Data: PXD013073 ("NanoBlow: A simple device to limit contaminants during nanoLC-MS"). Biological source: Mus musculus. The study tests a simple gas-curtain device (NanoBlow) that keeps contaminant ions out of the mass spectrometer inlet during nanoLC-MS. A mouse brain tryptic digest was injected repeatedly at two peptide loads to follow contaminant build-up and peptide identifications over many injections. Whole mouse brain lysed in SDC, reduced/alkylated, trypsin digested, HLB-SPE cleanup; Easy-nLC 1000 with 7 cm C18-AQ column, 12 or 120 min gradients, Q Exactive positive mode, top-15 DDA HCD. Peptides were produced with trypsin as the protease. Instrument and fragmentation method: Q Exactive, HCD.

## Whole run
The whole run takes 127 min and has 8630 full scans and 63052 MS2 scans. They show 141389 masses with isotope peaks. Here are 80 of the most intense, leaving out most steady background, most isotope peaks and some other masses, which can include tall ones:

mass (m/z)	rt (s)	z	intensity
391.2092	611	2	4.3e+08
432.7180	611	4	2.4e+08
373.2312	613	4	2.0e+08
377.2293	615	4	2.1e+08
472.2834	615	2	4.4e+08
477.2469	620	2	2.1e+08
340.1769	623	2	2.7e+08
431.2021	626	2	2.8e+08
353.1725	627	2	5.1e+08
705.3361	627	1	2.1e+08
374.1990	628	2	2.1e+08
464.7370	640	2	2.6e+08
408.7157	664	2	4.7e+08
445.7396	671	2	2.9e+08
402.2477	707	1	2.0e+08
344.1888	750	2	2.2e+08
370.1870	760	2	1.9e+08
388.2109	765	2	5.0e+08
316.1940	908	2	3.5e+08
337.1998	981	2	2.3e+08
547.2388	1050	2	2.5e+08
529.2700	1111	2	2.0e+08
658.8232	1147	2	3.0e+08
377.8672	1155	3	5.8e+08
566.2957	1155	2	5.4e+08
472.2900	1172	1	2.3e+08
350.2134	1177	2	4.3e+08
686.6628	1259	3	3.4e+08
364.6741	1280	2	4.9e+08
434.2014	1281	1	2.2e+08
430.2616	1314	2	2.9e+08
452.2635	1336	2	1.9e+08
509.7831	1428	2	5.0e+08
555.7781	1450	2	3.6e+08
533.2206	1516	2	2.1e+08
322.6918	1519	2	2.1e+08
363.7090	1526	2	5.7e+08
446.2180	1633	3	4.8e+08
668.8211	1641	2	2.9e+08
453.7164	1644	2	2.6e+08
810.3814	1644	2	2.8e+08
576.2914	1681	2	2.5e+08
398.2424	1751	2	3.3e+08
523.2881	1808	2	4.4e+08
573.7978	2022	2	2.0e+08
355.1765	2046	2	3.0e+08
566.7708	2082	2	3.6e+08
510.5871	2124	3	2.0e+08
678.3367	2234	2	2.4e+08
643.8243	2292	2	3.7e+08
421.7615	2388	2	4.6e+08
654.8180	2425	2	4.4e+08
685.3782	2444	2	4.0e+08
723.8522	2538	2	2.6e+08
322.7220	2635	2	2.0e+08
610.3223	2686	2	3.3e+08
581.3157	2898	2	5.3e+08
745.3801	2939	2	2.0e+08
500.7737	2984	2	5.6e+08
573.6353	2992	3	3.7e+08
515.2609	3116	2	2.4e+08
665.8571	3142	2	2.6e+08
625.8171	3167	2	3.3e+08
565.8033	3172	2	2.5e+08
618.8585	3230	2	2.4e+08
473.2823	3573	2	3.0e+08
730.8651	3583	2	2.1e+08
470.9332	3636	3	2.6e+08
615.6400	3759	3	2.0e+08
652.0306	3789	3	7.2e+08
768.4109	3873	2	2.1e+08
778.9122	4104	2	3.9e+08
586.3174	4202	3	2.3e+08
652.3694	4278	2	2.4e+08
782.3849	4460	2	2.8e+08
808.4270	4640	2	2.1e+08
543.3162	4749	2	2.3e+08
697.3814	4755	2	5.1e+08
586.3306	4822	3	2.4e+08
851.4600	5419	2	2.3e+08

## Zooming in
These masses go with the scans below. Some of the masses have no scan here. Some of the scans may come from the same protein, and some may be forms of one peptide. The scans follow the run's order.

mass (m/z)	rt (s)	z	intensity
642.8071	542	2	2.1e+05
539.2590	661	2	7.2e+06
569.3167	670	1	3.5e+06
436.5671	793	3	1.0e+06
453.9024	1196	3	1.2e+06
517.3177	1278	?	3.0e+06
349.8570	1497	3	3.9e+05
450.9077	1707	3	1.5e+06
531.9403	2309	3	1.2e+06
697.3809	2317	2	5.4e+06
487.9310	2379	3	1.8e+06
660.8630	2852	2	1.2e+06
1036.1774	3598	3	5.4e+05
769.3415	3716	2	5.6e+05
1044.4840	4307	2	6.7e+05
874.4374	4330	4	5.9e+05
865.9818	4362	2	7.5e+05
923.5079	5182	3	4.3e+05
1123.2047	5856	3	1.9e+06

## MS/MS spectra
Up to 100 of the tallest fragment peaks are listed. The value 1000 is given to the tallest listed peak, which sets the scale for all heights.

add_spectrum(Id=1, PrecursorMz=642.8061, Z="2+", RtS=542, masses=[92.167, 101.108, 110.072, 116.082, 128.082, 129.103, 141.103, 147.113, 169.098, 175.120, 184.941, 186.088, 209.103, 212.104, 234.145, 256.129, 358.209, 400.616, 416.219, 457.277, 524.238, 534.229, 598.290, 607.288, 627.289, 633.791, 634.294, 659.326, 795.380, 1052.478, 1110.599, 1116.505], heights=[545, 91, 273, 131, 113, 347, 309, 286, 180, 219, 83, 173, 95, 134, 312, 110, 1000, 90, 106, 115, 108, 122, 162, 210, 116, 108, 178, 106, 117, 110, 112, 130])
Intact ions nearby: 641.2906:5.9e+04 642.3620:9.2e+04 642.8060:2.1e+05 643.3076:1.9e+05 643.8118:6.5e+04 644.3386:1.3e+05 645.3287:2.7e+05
Ion assignments:
y1+ +K 147.113
y2+ +S 234.145
y7+ 795.380
y10+ +SAY 1116.505
y11++ +P 607.288
b2+ +AP 169.098
b3+ +S 256.129
b6+ +AYH 627.289
y1-H2O+ 129.103
a2+ 141.103
precursor-H2O++ 633.791
precursor-NH3++ 634.294
imm(K) 101.108
imm(H) 110.072
Peptide: APSAYHHASESK
Assignment confidence: 99%

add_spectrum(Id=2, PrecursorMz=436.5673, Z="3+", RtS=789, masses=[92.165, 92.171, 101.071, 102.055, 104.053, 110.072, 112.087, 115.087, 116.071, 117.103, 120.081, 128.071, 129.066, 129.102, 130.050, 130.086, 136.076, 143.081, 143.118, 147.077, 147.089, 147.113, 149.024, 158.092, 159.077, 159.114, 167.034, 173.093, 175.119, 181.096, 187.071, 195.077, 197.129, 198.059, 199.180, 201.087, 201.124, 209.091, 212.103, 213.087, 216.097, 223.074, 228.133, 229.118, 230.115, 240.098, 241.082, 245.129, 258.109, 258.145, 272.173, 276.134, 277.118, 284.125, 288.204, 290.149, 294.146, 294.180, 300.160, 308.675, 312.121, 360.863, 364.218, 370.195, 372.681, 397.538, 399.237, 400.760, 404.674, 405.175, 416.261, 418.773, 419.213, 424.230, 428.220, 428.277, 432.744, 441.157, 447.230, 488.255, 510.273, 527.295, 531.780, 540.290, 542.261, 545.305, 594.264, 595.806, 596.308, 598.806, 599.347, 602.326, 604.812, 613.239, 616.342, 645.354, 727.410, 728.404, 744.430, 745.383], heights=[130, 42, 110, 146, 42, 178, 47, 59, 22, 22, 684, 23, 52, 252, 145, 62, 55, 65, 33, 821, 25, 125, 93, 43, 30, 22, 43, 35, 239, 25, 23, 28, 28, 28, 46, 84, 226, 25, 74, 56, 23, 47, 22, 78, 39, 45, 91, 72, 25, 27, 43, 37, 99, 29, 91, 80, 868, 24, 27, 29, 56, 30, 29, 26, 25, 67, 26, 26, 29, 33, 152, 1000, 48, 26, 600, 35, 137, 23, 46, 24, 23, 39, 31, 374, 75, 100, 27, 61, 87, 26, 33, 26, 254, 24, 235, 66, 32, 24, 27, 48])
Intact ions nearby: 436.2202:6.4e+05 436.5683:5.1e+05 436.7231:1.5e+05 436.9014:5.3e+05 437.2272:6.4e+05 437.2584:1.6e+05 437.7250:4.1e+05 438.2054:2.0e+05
Ion assignments:
y1+ +R 175.119
y2+ +P 272.173
y3+ +R 428.277
y6++ +GIE 364.218
y7++ +H 432.744
y9++ +SQ 540.290
y10++ +E 604.812
b2+ +VE 229.118
y1-NH3+ 158.092
y7-NH3++ 424.230
y9-NH3++ 531.780
y10-H2O++ 595.806
a2+ 201.124
imm(Q) 101.071
imm(E) 102.055
imm(H) 110.072
imm(R-NH3) 112.087
y10-H2O++ M+1 596.308
Peptide: VESQHGIERPR
Assignment confidence: 99%

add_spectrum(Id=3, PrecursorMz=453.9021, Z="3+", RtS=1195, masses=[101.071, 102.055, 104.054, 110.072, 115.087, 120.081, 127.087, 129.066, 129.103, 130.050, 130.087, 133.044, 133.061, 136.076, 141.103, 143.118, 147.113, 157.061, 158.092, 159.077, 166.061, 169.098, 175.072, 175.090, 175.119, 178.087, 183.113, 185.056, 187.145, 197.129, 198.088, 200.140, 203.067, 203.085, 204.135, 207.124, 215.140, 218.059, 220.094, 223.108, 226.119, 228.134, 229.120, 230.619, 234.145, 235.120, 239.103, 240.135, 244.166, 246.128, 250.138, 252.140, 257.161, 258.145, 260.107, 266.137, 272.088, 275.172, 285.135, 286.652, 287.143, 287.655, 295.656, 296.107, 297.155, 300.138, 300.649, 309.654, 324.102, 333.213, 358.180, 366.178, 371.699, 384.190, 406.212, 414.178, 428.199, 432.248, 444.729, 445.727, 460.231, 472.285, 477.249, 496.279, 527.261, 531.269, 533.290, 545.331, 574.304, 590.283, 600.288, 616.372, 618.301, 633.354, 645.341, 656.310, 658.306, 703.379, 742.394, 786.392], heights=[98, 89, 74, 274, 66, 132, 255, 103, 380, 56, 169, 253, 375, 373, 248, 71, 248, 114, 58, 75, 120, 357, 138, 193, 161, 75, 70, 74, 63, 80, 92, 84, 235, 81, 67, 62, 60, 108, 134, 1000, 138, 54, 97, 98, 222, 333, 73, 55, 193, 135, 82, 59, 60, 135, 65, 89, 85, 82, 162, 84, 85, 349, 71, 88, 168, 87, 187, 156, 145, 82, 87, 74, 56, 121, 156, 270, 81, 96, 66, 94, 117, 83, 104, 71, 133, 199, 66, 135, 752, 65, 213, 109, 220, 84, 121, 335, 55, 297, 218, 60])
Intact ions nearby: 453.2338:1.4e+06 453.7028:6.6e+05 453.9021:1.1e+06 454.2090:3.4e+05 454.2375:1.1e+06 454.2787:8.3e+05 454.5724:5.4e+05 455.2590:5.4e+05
Ion assignments:
y1+ +K 147.113
y2+ +Q 275.172
y3+ +M 406.212
y4+ +A 477.249
y5+ +P 574.304
y5++ 287.655
y6+ +A 645.341
y7+ +P 742.394
y7++ 371.699
b2+ +PH 235.120
b4+ +PQ 460.231
b4++ 230.619
b5+ +A 531.269
b5++ 266.137
b6+ +S 618.301
b6++ 309.654
b7++ +P 358.180
b8+ +A 786.392
y1-H2O+ 129.103
y1-NH3+ 130.087
y2-H2O+ 257.161
y2-NH3+ 258.145
b6-H2O+ 600.288
b6-H2O++ 300.649
a2+ 207.124
APA internal 240.135
PQA internal 297.155
PAM internal 300.138
PQAS internal 384.190
PAMQ internal 428.199
imm(Q) 101.071
imm(M) 104.054
imm(H) 110.072
Peptide: PHPQASPAPAMQK
Assignment confidence: 99%

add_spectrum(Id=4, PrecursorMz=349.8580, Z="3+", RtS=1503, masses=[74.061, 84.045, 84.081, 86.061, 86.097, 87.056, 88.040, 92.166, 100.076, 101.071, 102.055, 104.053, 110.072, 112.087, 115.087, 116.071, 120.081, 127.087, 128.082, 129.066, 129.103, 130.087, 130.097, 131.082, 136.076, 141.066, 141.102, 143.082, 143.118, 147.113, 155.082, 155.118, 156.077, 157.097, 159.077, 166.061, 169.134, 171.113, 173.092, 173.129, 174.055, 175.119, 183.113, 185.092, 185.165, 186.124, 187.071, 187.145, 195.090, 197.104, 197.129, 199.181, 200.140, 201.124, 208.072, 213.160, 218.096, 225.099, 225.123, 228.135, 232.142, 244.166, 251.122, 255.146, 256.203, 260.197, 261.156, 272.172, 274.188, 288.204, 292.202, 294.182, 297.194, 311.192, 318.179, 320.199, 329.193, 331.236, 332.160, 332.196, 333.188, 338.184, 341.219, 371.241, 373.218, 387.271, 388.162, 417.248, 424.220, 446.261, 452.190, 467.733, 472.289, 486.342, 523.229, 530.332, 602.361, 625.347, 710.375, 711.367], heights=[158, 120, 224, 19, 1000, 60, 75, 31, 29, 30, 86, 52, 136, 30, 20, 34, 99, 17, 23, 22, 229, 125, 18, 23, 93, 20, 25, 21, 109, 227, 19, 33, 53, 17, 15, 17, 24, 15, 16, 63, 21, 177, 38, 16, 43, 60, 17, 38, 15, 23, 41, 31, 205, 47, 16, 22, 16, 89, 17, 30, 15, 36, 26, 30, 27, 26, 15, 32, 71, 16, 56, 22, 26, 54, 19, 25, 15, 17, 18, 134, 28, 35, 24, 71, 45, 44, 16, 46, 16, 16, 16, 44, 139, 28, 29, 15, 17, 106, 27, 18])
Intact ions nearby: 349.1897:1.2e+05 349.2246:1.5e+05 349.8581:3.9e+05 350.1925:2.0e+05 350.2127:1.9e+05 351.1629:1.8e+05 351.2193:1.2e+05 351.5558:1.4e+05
Ion assignments:
y1+ +K 147.113
y1++ 74.061
y2+ +I 260.197
y3+ +A 331.236
y4+ +D 446.261
y6+ +YT 710.375
y7++ +H 424.220
y8++ +S 467.733
b2+ +LS 201.124
b3+ +H 338.184
y1-H2O+ 129.103
y1-NH3+ 130.087
b2-H2O+ 183.113
a2+ 173.129
SHY internal 388.162
imm(K-NH3) 84.081
imm(L/I) 86.097
imm(D) 88.040
imm(H) 110.072
imm(Y) 136.076
Peptide: LSHYTDAIK
Assignment confidence: 99%

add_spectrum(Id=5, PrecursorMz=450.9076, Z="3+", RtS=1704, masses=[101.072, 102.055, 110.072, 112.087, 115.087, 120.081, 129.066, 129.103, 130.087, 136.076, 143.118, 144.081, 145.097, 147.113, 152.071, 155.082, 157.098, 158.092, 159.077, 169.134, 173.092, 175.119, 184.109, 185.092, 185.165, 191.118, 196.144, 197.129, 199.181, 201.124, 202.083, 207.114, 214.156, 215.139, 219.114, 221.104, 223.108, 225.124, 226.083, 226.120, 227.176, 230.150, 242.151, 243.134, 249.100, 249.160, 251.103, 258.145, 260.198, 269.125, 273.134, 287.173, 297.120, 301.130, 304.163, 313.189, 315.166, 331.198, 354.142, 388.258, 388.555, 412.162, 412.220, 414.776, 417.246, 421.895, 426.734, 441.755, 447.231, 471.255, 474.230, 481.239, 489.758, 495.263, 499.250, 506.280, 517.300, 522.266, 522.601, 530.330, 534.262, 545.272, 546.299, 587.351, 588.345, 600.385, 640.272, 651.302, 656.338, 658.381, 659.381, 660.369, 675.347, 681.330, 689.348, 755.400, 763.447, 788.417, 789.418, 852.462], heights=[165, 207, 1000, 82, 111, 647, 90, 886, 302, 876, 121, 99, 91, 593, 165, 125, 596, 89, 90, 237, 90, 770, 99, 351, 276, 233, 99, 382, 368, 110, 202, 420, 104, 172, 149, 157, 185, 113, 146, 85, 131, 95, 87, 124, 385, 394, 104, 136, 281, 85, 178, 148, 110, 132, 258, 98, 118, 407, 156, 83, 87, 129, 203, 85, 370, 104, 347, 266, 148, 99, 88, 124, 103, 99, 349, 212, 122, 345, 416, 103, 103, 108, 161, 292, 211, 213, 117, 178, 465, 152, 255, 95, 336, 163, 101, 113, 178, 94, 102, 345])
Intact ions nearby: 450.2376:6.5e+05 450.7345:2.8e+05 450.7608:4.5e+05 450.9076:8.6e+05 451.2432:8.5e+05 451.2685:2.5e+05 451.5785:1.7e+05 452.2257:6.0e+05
Ion assignments:
y1+ +K 147.113
y3+ +PS 331.198
y6+ +STH 656.338
y7+ +V 755.400
y8+ +P 852.462
y8++ 426.734
y13+++ 421.895
b2+ +SP 185.092
b6+ 499.250
y1-H2O+ 129.103
y1-NH3+ 130.087
y3-H2O+ 313.189
y4-NH3++ 226.120
b6-H2O+ 481.239
a2+ 157.098
a6+ 471.255
SGG internal 202.083
SGGL internal 315.166
PSGGL internal 412.220
PVSTH internal 522.266
imm(H) 110.072
Peptide: SPSGGLPVSTHPSK
Assignment confidence: 90%

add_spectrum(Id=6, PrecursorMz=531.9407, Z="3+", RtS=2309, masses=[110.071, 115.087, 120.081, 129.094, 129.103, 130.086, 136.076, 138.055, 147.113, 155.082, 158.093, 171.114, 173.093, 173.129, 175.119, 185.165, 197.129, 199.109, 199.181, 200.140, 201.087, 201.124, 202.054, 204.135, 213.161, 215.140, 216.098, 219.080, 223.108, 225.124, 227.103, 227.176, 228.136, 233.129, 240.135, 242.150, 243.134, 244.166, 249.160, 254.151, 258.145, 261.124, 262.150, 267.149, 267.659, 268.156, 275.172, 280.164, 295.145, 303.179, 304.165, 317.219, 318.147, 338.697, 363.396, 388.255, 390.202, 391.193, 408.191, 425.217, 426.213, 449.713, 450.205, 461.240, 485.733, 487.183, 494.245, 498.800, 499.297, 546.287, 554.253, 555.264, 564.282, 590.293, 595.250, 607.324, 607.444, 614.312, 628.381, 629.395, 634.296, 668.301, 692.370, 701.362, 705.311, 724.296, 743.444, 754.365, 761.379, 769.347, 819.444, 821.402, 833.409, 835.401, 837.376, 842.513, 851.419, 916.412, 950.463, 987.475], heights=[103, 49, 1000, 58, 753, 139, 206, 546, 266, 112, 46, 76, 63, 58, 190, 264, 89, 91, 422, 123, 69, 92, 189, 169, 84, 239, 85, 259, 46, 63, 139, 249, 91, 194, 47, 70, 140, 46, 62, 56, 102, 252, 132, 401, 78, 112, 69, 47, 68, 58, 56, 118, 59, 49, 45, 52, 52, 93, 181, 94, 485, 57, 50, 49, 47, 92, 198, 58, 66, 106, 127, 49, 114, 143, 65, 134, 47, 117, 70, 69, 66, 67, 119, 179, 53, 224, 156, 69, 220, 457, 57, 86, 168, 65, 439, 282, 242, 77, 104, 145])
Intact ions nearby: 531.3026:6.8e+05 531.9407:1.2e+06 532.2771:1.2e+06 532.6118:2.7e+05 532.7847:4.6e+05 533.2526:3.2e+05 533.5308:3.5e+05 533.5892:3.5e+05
Ion assignments:
y1+ +K 147.113
y2+ +G 204.135
y3+ +I 317.219
y5+ +ND 546.287
y7+ +SQ 761.379
y9+ +PE 987.475
y9++ 494.245
b2+ +AK 200.140
b5+ +PYF 607.324
b5++ 304.165
b7+ +PE 833.409
y1-H2O+ 129.103
y1-NH3+ 130.086
y9-NH3++ 485.733
b3-NH3+ 280.164
b5-NH3+ 590.293
PYF internal 408.191
imm(F) 120.081
imm(Y) 136.076
Peptide: AKPYFPESQNDIGK
Assignment confidence: 99%
Probably mixed in: FFTNYESR [z=2] - y1+ 175.119, y2+ 262.150, b2+ 295.145, y3+ 391.193, y4+ 554.253, y5+ 668.301, y6+ 769.347, y7+ 916.412

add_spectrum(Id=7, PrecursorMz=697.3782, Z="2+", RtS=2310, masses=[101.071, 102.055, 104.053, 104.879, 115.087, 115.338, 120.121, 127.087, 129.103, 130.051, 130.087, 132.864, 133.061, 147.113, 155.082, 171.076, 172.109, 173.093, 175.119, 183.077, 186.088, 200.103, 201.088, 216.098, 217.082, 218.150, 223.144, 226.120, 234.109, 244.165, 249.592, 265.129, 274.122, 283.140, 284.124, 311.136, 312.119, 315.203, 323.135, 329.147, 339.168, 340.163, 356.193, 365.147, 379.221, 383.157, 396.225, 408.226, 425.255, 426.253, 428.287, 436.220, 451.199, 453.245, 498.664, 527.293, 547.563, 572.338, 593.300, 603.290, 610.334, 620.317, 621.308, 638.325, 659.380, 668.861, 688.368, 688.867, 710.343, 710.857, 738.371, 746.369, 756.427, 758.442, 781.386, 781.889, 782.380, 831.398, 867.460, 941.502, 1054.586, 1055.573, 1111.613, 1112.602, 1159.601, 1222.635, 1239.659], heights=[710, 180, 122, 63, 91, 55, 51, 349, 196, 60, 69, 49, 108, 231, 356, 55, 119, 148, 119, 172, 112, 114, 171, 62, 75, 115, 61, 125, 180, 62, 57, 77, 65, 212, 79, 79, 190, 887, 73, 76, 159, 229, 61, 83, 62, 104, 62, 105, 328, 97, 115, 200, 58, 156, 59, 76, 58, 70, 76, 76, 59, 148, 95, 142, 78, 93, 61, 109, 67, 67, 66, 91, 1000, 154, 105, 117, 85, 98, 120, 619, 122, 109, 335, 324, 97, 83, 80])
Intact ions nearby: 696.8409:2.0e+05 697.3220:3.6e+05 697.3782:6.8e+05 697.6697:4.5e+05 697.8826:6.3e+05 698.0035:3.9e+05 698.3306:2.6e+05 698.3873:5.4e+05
Ion assignments:
y1+ +K 147.113
y2+ +A 218.150
y3+ +P 315.203
y4+ +L 428.287
y6+ +GS 572.338
y7+ +S 659.380
y8+ +P 756.427
y10+ +GQ 941.502
y11+ +L 1054.586
y12+ +G 1111.613
y13+ +Q 1239.659
y14++ +P 668.861
b2+ +GP 155.082
b3+ +Q 283.140
b4+ +G 340.163
b5+ +L 453.245
b7+ +GQ 638.325
y1-H2O+ 129.103
y1-NH3+ 130.087
y9-NH3+ 867.460
y13-NH3+ 1222.635
b3-H2O+ 265.129
b4-NH3+ 323.135
b5-NH3+ 436.220
b7-H2O+ 620.317
b7-NH3+ 621.308
a2+ 127.087
a7+ 610.334
precursor-H2O++ 688.368
precursor-NH3++ 688.867
QG internal 186.088
PQ internal 226.120
PSGS internal 329.147
QGLG internal 356.193
PQGL internal 396.225
imm(Q) 101.071
Peptide: GPQGLGQPSGSLPAK
Assignment confidence: 99%

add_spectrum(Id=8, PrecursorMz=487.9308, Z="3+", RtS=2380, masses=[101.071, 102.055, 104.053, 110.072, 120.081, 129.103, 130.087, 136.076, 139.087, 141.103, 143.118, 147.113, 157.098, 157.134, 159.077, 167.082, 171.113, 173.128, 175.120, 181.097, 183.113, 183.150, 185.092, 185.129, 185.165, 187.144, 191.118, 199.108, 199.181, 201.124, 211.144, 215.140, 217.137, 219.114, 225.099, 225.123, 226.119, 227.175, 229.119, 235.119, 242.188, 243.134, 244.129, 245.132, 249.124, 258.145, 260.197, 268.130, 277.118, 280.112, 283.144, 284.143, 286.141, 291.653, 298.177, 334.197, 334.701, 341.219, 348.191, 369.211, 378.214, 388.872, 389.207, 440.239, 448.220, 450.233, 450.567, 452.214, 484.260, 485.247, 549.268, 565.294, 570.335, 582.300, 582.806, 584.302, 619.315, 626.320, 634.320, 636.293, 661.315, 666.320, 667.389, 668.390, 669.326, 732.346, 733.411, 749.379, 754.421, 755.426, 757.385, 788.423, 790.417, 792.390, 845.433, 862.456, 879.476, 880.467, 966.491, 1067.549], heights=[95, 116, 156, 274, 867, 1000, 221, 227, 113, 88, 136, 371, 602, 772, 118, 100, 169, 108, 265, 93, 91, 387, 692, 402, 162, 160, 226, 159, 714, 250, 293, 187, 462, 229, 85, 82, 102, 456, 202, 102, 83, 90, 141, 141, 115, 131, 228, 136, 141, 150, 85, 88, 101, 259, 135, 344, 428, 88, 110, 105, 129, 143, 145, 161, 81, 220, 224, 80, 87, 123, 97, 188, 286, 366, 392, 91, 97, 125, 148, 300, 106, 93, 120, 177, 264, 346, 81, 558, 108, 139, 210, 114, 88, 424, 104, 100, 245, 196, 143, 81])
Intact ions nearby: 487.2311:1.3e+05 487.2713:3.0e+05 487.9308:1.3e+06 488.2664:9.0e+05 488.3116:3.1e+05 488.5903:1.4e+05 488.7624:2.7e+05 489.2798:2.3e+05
Ion assignments:
y1+ +K 147.113
y3+ +SN 348.191
y4+ +H 485.247
y5+ +P 582.300
y5++ 291.653
y6+ +S 669.326
y8+ +PL 879.476
y8++ 440.239
y9+ +S 966.491
y10+ +T 1067.549
y11++ +P 582.806
y11+++ 388.872
y12++ +S 626.320
y13+++ +P 450.233
b2+ +LP 211.144
b3+ +S 298.177
b9+ 880.467
y1-H2O+ 129.103
y1-NH3+ 130.087
y2-NH3+ 244.129
y5-NH3++ 283.144
b6-H2O+ 565.294
b9-H2O+ 862.456
a2+ 183.150
SPT-H2O internal 268.130
SPT internal 286.141
imm(H) 110.072
y11+++ M+1 389.207
y13+++ M+1 450.567
Peptide: LPSPTSPLSPHSNK
Assignment confidence: 99%

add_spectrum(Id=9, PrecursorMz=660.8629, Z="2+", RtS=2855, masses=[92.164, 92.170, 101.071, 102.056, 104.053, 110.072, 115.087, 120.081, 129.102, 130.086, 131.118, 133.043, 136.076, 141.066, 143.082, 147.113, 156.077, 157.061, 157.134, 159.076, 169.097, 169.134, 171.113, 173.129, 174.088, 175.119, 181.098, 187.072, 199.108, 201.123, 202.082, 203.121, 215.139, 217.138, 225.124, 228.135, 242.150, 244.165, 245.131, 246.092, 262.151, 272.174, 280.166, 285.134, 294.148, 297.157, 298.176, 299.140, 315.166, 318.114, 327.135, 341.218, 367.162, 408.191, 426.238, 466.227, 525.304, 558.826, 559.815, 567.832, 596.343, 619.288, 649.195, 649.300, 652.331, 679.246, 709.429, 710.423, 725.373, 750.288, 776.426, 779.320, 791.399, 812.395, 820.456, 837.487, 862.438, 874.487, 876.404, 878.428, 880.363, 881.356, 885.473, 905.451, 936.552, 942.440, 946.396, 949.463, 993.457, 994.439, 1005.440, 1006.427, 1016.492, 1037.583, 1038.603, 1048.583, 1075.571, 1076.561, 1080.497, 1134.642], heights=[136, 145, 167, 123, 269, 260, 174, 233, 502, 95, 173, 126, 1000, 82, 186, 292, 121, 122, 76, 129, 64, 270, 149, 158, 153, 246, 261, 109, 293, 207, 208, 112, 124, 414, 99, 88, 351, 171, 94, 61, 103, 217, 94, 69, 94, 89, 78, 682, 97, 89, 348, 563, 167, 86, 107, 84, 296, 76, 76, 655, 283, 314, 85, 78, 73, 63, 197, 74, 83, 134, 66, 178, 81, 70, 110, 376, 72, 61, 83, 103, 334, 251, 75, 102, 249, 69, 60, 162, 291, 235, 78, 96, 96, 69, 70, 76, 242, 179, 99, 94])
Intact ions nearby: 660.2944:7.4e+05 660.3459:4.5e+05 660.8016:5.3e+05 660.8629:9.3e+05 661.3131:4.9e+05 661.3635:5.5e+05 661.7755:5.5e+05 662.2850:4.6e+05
Ion assignments:
y1+ +K 147.113
y2+ +P 244.165
y3+ +P 341.218
y5+ +PS 525.304
y6+ +A 596.343
y7+ +L 709.429
y8+ +Q 837.487
y9+ +V 936.552
y10+ +T 1037.583
y11+ +P 1134.642
y11++ 567.832
b2+ +AD 187.072
b7+ 725.373
y1-H2O+ 129.102
y1-NH3+ 130.086
y8-NH3+ 820.456
y11-H2O++ 558.826
b4-H2O+ 367.162
b5-H2O+ 466.227
a2+ 159.076
PTV-H2O internal 280.166
PTV internal 298.176
PTVQ internal 426.238
imm(Q) 101.071
Peptide: ADPTVQLAPSPPK
Assignment confidence: 99%

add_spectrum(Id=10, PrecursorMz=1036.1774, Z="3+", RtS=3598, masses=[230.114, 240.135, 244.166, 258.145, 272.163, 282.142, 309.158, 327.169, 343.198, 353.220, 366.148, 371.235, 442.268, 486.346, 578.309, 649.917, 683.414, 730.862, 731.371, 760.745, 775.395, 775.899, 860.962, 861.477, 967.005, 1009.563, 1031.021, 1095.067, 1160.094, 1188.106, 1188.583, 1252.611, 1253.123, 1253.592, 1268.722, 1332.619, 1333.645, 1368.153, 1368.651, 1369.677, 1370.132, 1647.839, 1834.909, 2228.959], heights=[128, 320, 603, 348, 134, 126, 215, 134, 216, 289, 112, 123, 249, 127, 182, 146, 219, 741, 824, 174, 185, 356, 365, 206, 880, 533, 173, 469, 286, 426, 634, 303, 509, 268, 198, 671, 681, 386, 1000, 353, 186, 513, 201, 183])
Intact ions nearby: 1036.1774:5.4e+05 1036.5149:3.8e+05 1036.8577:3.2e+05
Ion assignments:
y2+ +PK 244.166
y6+ 683.414
y10+ 1009.563
y16++ 860.962
y18++ +PD 967.005
y19++ +Q 1031.021
y20++ +Q 1095.067
y22++ +GE 1188.106
y23++ +E 1252.611
y24++ +C[+57.0215] 1332.619
y25++ +A 1368.153
b3+ +VAS 258.145
b4+ +L 371.235
b5+ +A 442.268
b3-H2O+ 240.135
b4-H2O+ 353.220
QT internal 230.114
ASL internal 272.163
TPQ-H2O internal 309.158
TPQ internal 327.169
QTL internal 343.198
y23++ M+1 1253.123
y25++ M+1 1368.651
Peptide: VASLAC[+57.0215]EGEQQPDTRPEDLPGATPQTLPK picked at isotope +1
Assignment confidence: 90%

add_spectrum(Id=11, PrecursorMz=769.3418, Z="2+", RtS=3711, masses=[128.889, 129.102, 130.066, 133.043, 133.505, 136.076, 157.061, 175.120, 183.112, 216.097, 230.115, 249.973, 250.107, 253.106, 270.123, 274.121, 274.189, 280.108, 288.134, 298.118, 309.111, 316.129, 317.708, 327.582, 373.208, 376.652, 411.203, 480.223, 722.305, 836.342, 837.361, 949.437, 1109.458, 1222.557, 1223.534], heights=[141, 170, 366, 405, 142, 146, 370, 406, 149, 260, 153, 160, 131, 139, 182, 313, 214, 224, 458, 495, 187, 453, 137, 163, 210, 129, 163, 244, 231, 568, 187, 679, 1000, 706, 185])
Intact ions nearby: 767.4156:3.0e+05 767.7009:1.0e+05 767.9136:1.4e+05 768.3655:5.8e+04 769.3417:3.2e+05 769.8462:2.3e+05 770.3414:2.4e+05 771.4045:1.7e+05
Ion assignments:
y1+ +R 175.120
y5+ 722.305
y6+ +N 836.342
y7+ +L 949.437
y8+ +C[+57.0215] 1109.458
y9+ +L 1222.557
b2+ +EW 316.129
b2-H2O+ 298.118
b3-H2O+ 411.203
a2+ 288.134
LC[+57.0215] internal 274.121
imm(C(cam)) 133.043
Peptide: EWLC[+57.0215]LNC[+57.0215]QMQR
Assignment confidence: 99%

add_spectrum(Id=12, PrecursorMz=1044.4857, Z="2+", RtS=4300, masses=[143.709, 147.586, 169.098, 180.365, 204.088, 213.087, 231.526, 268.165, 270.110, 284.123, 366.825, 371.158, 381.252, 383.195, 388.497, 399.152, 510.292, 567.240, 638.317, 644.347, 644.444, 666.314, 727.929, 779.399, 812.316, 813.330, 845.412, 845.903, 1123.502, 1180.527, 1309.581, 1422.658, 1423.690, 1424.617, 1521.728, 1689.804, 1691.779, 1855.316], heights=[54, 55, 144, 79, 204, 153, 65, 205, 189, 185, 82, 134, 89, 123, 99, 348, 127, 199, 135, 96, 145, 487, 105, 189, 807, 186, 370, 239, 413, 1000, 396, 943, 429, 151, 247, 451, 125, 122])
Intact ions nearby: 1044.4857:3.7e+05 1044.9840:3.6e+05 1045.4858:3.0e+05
Ion assignments:
y6+ 812.316
y9+ +PTL 1123.502
y10+ +G 1180.527
y11+ +E 1309.581
y12+ +L 1422.658
y13+ +V 1521.728
y15+ +PA 1689.804
y15++ 845.412
b2+ +DP 213.087
b3+ +G 270.110
b4+ +E 399.152
b6+ +PA 567.240
b7+ +V 666.314
b8+ +L 779.399
a4+ 371.158
a7+ 638.317
PA internal 169.098
PAV internal 268.165
PGE internal 284.123
PAVL internal 381.252
PAVLE internal 510.292
Peptide: DPGEPAVLEGPTLPC[+57.0215]C[+57.0215]YGR
Assignment confidence: 99%

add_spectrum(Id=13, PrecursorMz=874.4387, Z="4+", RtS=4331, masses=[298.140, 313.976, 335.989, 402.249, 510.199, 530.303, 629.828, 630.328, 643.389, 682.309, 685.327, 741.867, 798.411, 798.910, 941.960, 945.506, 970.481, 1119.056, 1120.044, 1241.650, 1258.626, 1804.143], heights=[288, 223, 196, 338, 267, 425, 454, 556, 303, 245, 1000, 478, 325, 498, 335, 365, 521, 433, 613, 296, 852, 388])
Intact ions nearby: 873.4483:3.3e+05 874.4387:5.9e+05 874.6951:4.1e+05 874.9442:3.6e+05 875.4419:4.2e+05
Ion assignments:
y4+ 402.249
y5+ +Q 530.303
y6+ +L 643.389
y10+ 945.506
y13+ +PTD 1258.626
y13++ 629.828
b12++ 685.327
b13++ +L 741.867
b14++ +L 798.411
b17++ +SEA 941.960
b18++ +G 970.481
b21++ +PAE 1119.056
PAE internal 298.140
y13++ M+1 630.328
b14++ M+1 798.910
Peptide: RLPHNATTGYEELLSEAGPAEPTDSSGALQGGLR
Assignment confidence: 90%

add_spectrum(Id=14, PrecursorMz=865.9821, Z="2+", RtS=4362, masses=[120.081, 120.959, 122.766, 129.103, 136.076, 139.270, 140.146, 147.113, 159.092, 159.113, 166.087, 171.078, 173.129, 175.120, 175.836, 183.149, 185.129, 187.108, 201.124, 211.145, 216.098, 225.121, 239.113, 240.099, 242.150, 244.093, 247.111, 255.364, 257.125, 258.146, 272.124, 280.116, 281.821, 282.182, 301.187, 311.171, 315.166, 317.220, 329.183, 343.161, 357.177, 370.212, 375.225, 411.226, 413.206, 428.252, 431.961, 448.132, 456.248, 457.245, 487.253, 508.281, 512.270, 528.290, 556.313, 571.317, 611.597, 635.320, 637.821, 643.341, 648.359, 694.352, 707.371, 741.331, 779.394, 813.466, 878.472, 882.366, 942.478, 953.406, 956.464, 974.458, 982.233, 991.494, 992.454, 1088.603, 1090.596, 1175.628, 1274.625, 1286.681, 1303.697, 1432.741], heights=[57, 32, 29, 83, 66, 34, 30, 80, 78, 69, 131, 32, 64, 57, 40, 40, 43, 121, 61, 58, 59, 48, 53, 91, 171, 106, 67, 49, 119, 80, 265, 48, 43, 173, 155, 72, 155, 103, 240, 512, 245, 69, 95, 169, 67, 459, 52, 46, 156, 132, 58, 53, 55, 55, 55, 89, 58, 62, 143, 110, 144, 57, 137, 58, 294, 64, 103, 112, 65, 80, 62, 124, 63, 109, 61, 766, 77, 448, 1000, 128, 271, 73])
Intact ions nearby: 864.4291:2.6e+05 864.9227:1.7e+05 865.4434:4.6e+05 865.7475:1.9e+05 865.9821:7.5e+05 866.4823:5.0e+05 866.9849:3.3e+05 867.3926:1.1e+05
Ion assignments:
y1+ +K 147.113
y3+ +VE 375.225
y6+ +SSV 648.359
y7+ +M 779.394
y8+ +V 878.472
y10+ +PL 1088.603
y11+ +S 1175.628
y12+ +Q 1303.697
b2+ +VS 187.108
b4+ +LQ 428.252
b5+ +Q 556.313
b6+ +S 643.341
y1-H2O+ 129.103
y2-H2O+ 258.146
y12-NH3+ 1286.681
y13-H2O++ 707.371
b3-H2O+ 282.182
b4-NH3+ 411.226
a2+ 159.113
SLQ-H2O internal 311.171
SLQ internal 329.183
LQQ internal 370.212
SLQQ internal 457.245
PLVMS internal 528.290
Peptide: VSLQQSPLVMSSVVEK
Assignment confidence: 99%

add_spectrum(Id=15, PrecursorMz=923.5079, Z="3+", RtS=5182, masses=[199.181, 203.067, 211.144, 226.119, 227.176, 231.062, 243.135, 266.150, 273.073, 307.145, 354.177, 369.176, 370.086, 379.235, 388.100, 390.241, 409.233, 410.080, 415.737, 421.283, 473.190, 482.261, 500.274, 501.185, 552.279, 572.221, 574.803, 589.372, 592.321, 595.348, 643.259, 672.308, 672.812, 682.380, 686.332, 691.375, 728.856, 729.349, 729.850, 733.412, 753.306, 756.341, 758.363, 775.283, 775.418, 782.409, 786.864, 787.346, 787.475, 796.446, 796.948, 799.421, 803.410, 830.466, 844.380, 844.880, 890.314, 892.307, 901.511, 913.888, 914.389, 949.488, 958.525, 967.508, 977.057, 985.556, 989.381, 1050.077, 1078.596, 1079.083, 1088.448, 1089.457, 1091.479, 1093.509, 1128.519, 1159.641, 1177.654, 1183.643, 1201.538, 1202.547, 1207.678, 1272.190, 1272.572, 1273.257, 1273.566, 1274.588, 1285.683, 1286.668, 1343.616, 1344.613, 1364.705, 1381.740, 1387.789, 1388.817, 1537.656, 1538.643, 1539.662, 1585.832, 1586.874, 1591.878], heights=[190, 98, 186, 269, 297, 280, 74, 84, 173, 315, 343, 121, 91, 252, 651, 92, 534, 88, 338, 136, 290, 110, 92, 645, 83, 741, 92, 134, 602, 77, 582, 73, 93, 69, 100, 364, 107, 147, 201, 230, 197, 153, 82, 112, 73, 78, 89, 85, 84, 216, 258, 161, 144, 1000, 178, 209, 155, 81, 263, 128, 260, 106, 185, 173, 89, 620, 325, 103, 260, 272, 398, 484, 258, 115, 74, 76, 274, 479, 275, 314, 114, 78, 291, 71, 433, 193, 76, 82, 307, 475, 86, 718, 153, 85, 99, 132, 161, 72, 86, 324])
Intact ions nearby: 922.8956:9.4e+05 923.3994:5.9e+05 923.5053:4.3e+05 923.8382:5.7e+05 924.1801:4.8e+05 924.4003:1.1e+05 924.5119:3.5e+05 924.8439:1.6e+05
Ion assignments:
y3+ +PHR 409.233
y7+ 733.412
y8+ +P 830.466
y8++ 415.737
y9+ +Q 958.525
y11+ +PQ 1183.643
y11++ 592.321
y13+ +PT 1381.740
y13++ 691.375
y15+ +PL 1591.878
y15++ 796.446
y17++ +PL 901.511
y19++ +PA 985.556
y20++ +E 1050.077
y21++ +G 1078.596
b2+ +LL 227.176
b5+ +EGS 500.274
b8+ +LGE 799.421
b10+ +PA 967.508
b12+ +PL 1177.654
b14+ +PL 1387.789
y13-NH3+ 1364.705
b5-H2O+ 482.261
b6-H2O+ 595.348
b12-H2O+ 1159.641
a2+ 199.181
PAG internal 226.119
PAP internal 266.150
PQQ internal 354.177
PAPL internal 379.235
PLPL internal 421.283
PTPQQ internal 552.279
PAPLPL internal 589.372
y15++ M+1 796.948
Peptide: LLEGSLGEPAPLPLPTPQQPPAGVPHR
Assignment confidence: 99%

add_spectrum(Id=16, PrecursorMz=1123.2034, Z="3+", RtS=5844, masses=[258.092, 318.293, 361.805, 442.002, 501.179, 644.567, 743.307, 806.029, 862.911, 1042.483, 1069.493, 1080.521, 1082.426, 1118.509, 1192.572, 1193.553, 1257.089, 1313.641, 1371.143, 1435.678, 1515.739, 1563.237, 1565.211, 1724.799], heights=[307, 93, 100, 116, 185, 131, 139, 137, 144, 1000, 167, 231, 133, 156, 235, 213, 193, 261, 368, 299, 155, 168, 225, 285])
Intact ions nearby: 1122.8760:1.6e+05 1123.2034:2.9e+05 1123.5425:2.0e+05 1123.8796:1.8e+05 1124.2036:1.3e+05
Ion assignments:
y11+ 1193.553
y16+ 1724.799
y16++ 862.911
y19++ +Q[+0.9840]FH 1069.493
y21++ +FV 1192.572
y22++ +E 1257.089
y23++ +L 1313.641
y24++ +D 1371.143
y10-H2O+ 1118.509
PC[+57.0215]QD internal 501.179
PC[+57.0215]QDLE internal 743.307
Peptide: AGLPC[+57.0215]QDLEFVQ[+0.9840]FHPTGIYGAGC[+57.0215]LITEGC[+57.0215]R
Assignment confidence: 55%
Not ruled out: anything else [45%]

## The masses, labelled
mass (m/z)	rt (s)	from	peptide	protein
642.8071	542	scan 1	APSAYHHASESK	Bsn
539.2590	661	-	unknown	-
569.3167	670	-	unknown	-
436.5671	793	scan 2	VESQHGIERPR	Pclo
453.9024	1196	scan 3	PHPQASPAPAMQK	Bsn
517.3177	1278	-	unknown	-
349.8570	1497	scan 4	LSHYTDAIK	Sgtb
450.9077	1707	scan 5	SPSGGLPVSTHPSK	Pclo
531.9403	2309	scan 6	AKPYFPESQNDIGK	Ank3
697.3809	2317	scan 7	GPQGLGQPSGSLPAK	Bsn
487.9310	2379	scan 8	LPSPTSPLSPHSNK	Pclo
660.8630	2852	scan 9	ADPTVQLAPSPPK	Pclo
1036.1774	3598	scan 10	VASLAC[+57.0215]EGEQQPDTRPEDLPGATPQTLPK picked at isotope +1	Pclo
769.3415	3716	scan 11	EWLC[+57.0215]LNC[+57.0215]QMQR	Bsn (or a close relative)
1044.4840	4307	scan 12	DPGEPAVLEGPTLPC[+57.0215]C[+57.0215]YGR	Bsn
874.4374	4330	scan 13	RLPHNATTGYEELLSEAGPAEPTDSSGALQGGLR	Bsn
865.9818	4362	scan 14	VSLQQSPLVMSSVVEK	Pclo
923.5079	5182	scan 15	LLEGSLGEPAPLPLPTPQQPPAGVPHR	Bsn
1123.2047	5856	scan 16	AGLPC[+57.0215]QDLEFVQ[+0.9840]FHPTGIYGAGC[+57.0215]LITEGC[+57.0215]R (uncertain)	Sdha, if the peptide is right

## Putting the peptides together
- Scans 1, 3, 7, 11, 12, 13 and 15: 7 peptides of Protein bassoon (Bsn, O88737). These scans cover residues 211-221, 519-545, 556-570, 906-939, 3278-3296, 3690-3702 and 3720-3731 of its 3942 residues. 1 of the peptides could also come from a close relative.
- Scans 2, 5, 8, 9, 10 and 14: 6 peptides of Protein piccolo (Pclo, Q9QYX7). These scans cover residues 1217-1245, 2306-2319, 2487-2500, 3536-3548, 3775-3785 and 4559-4574 of its 5068 residues.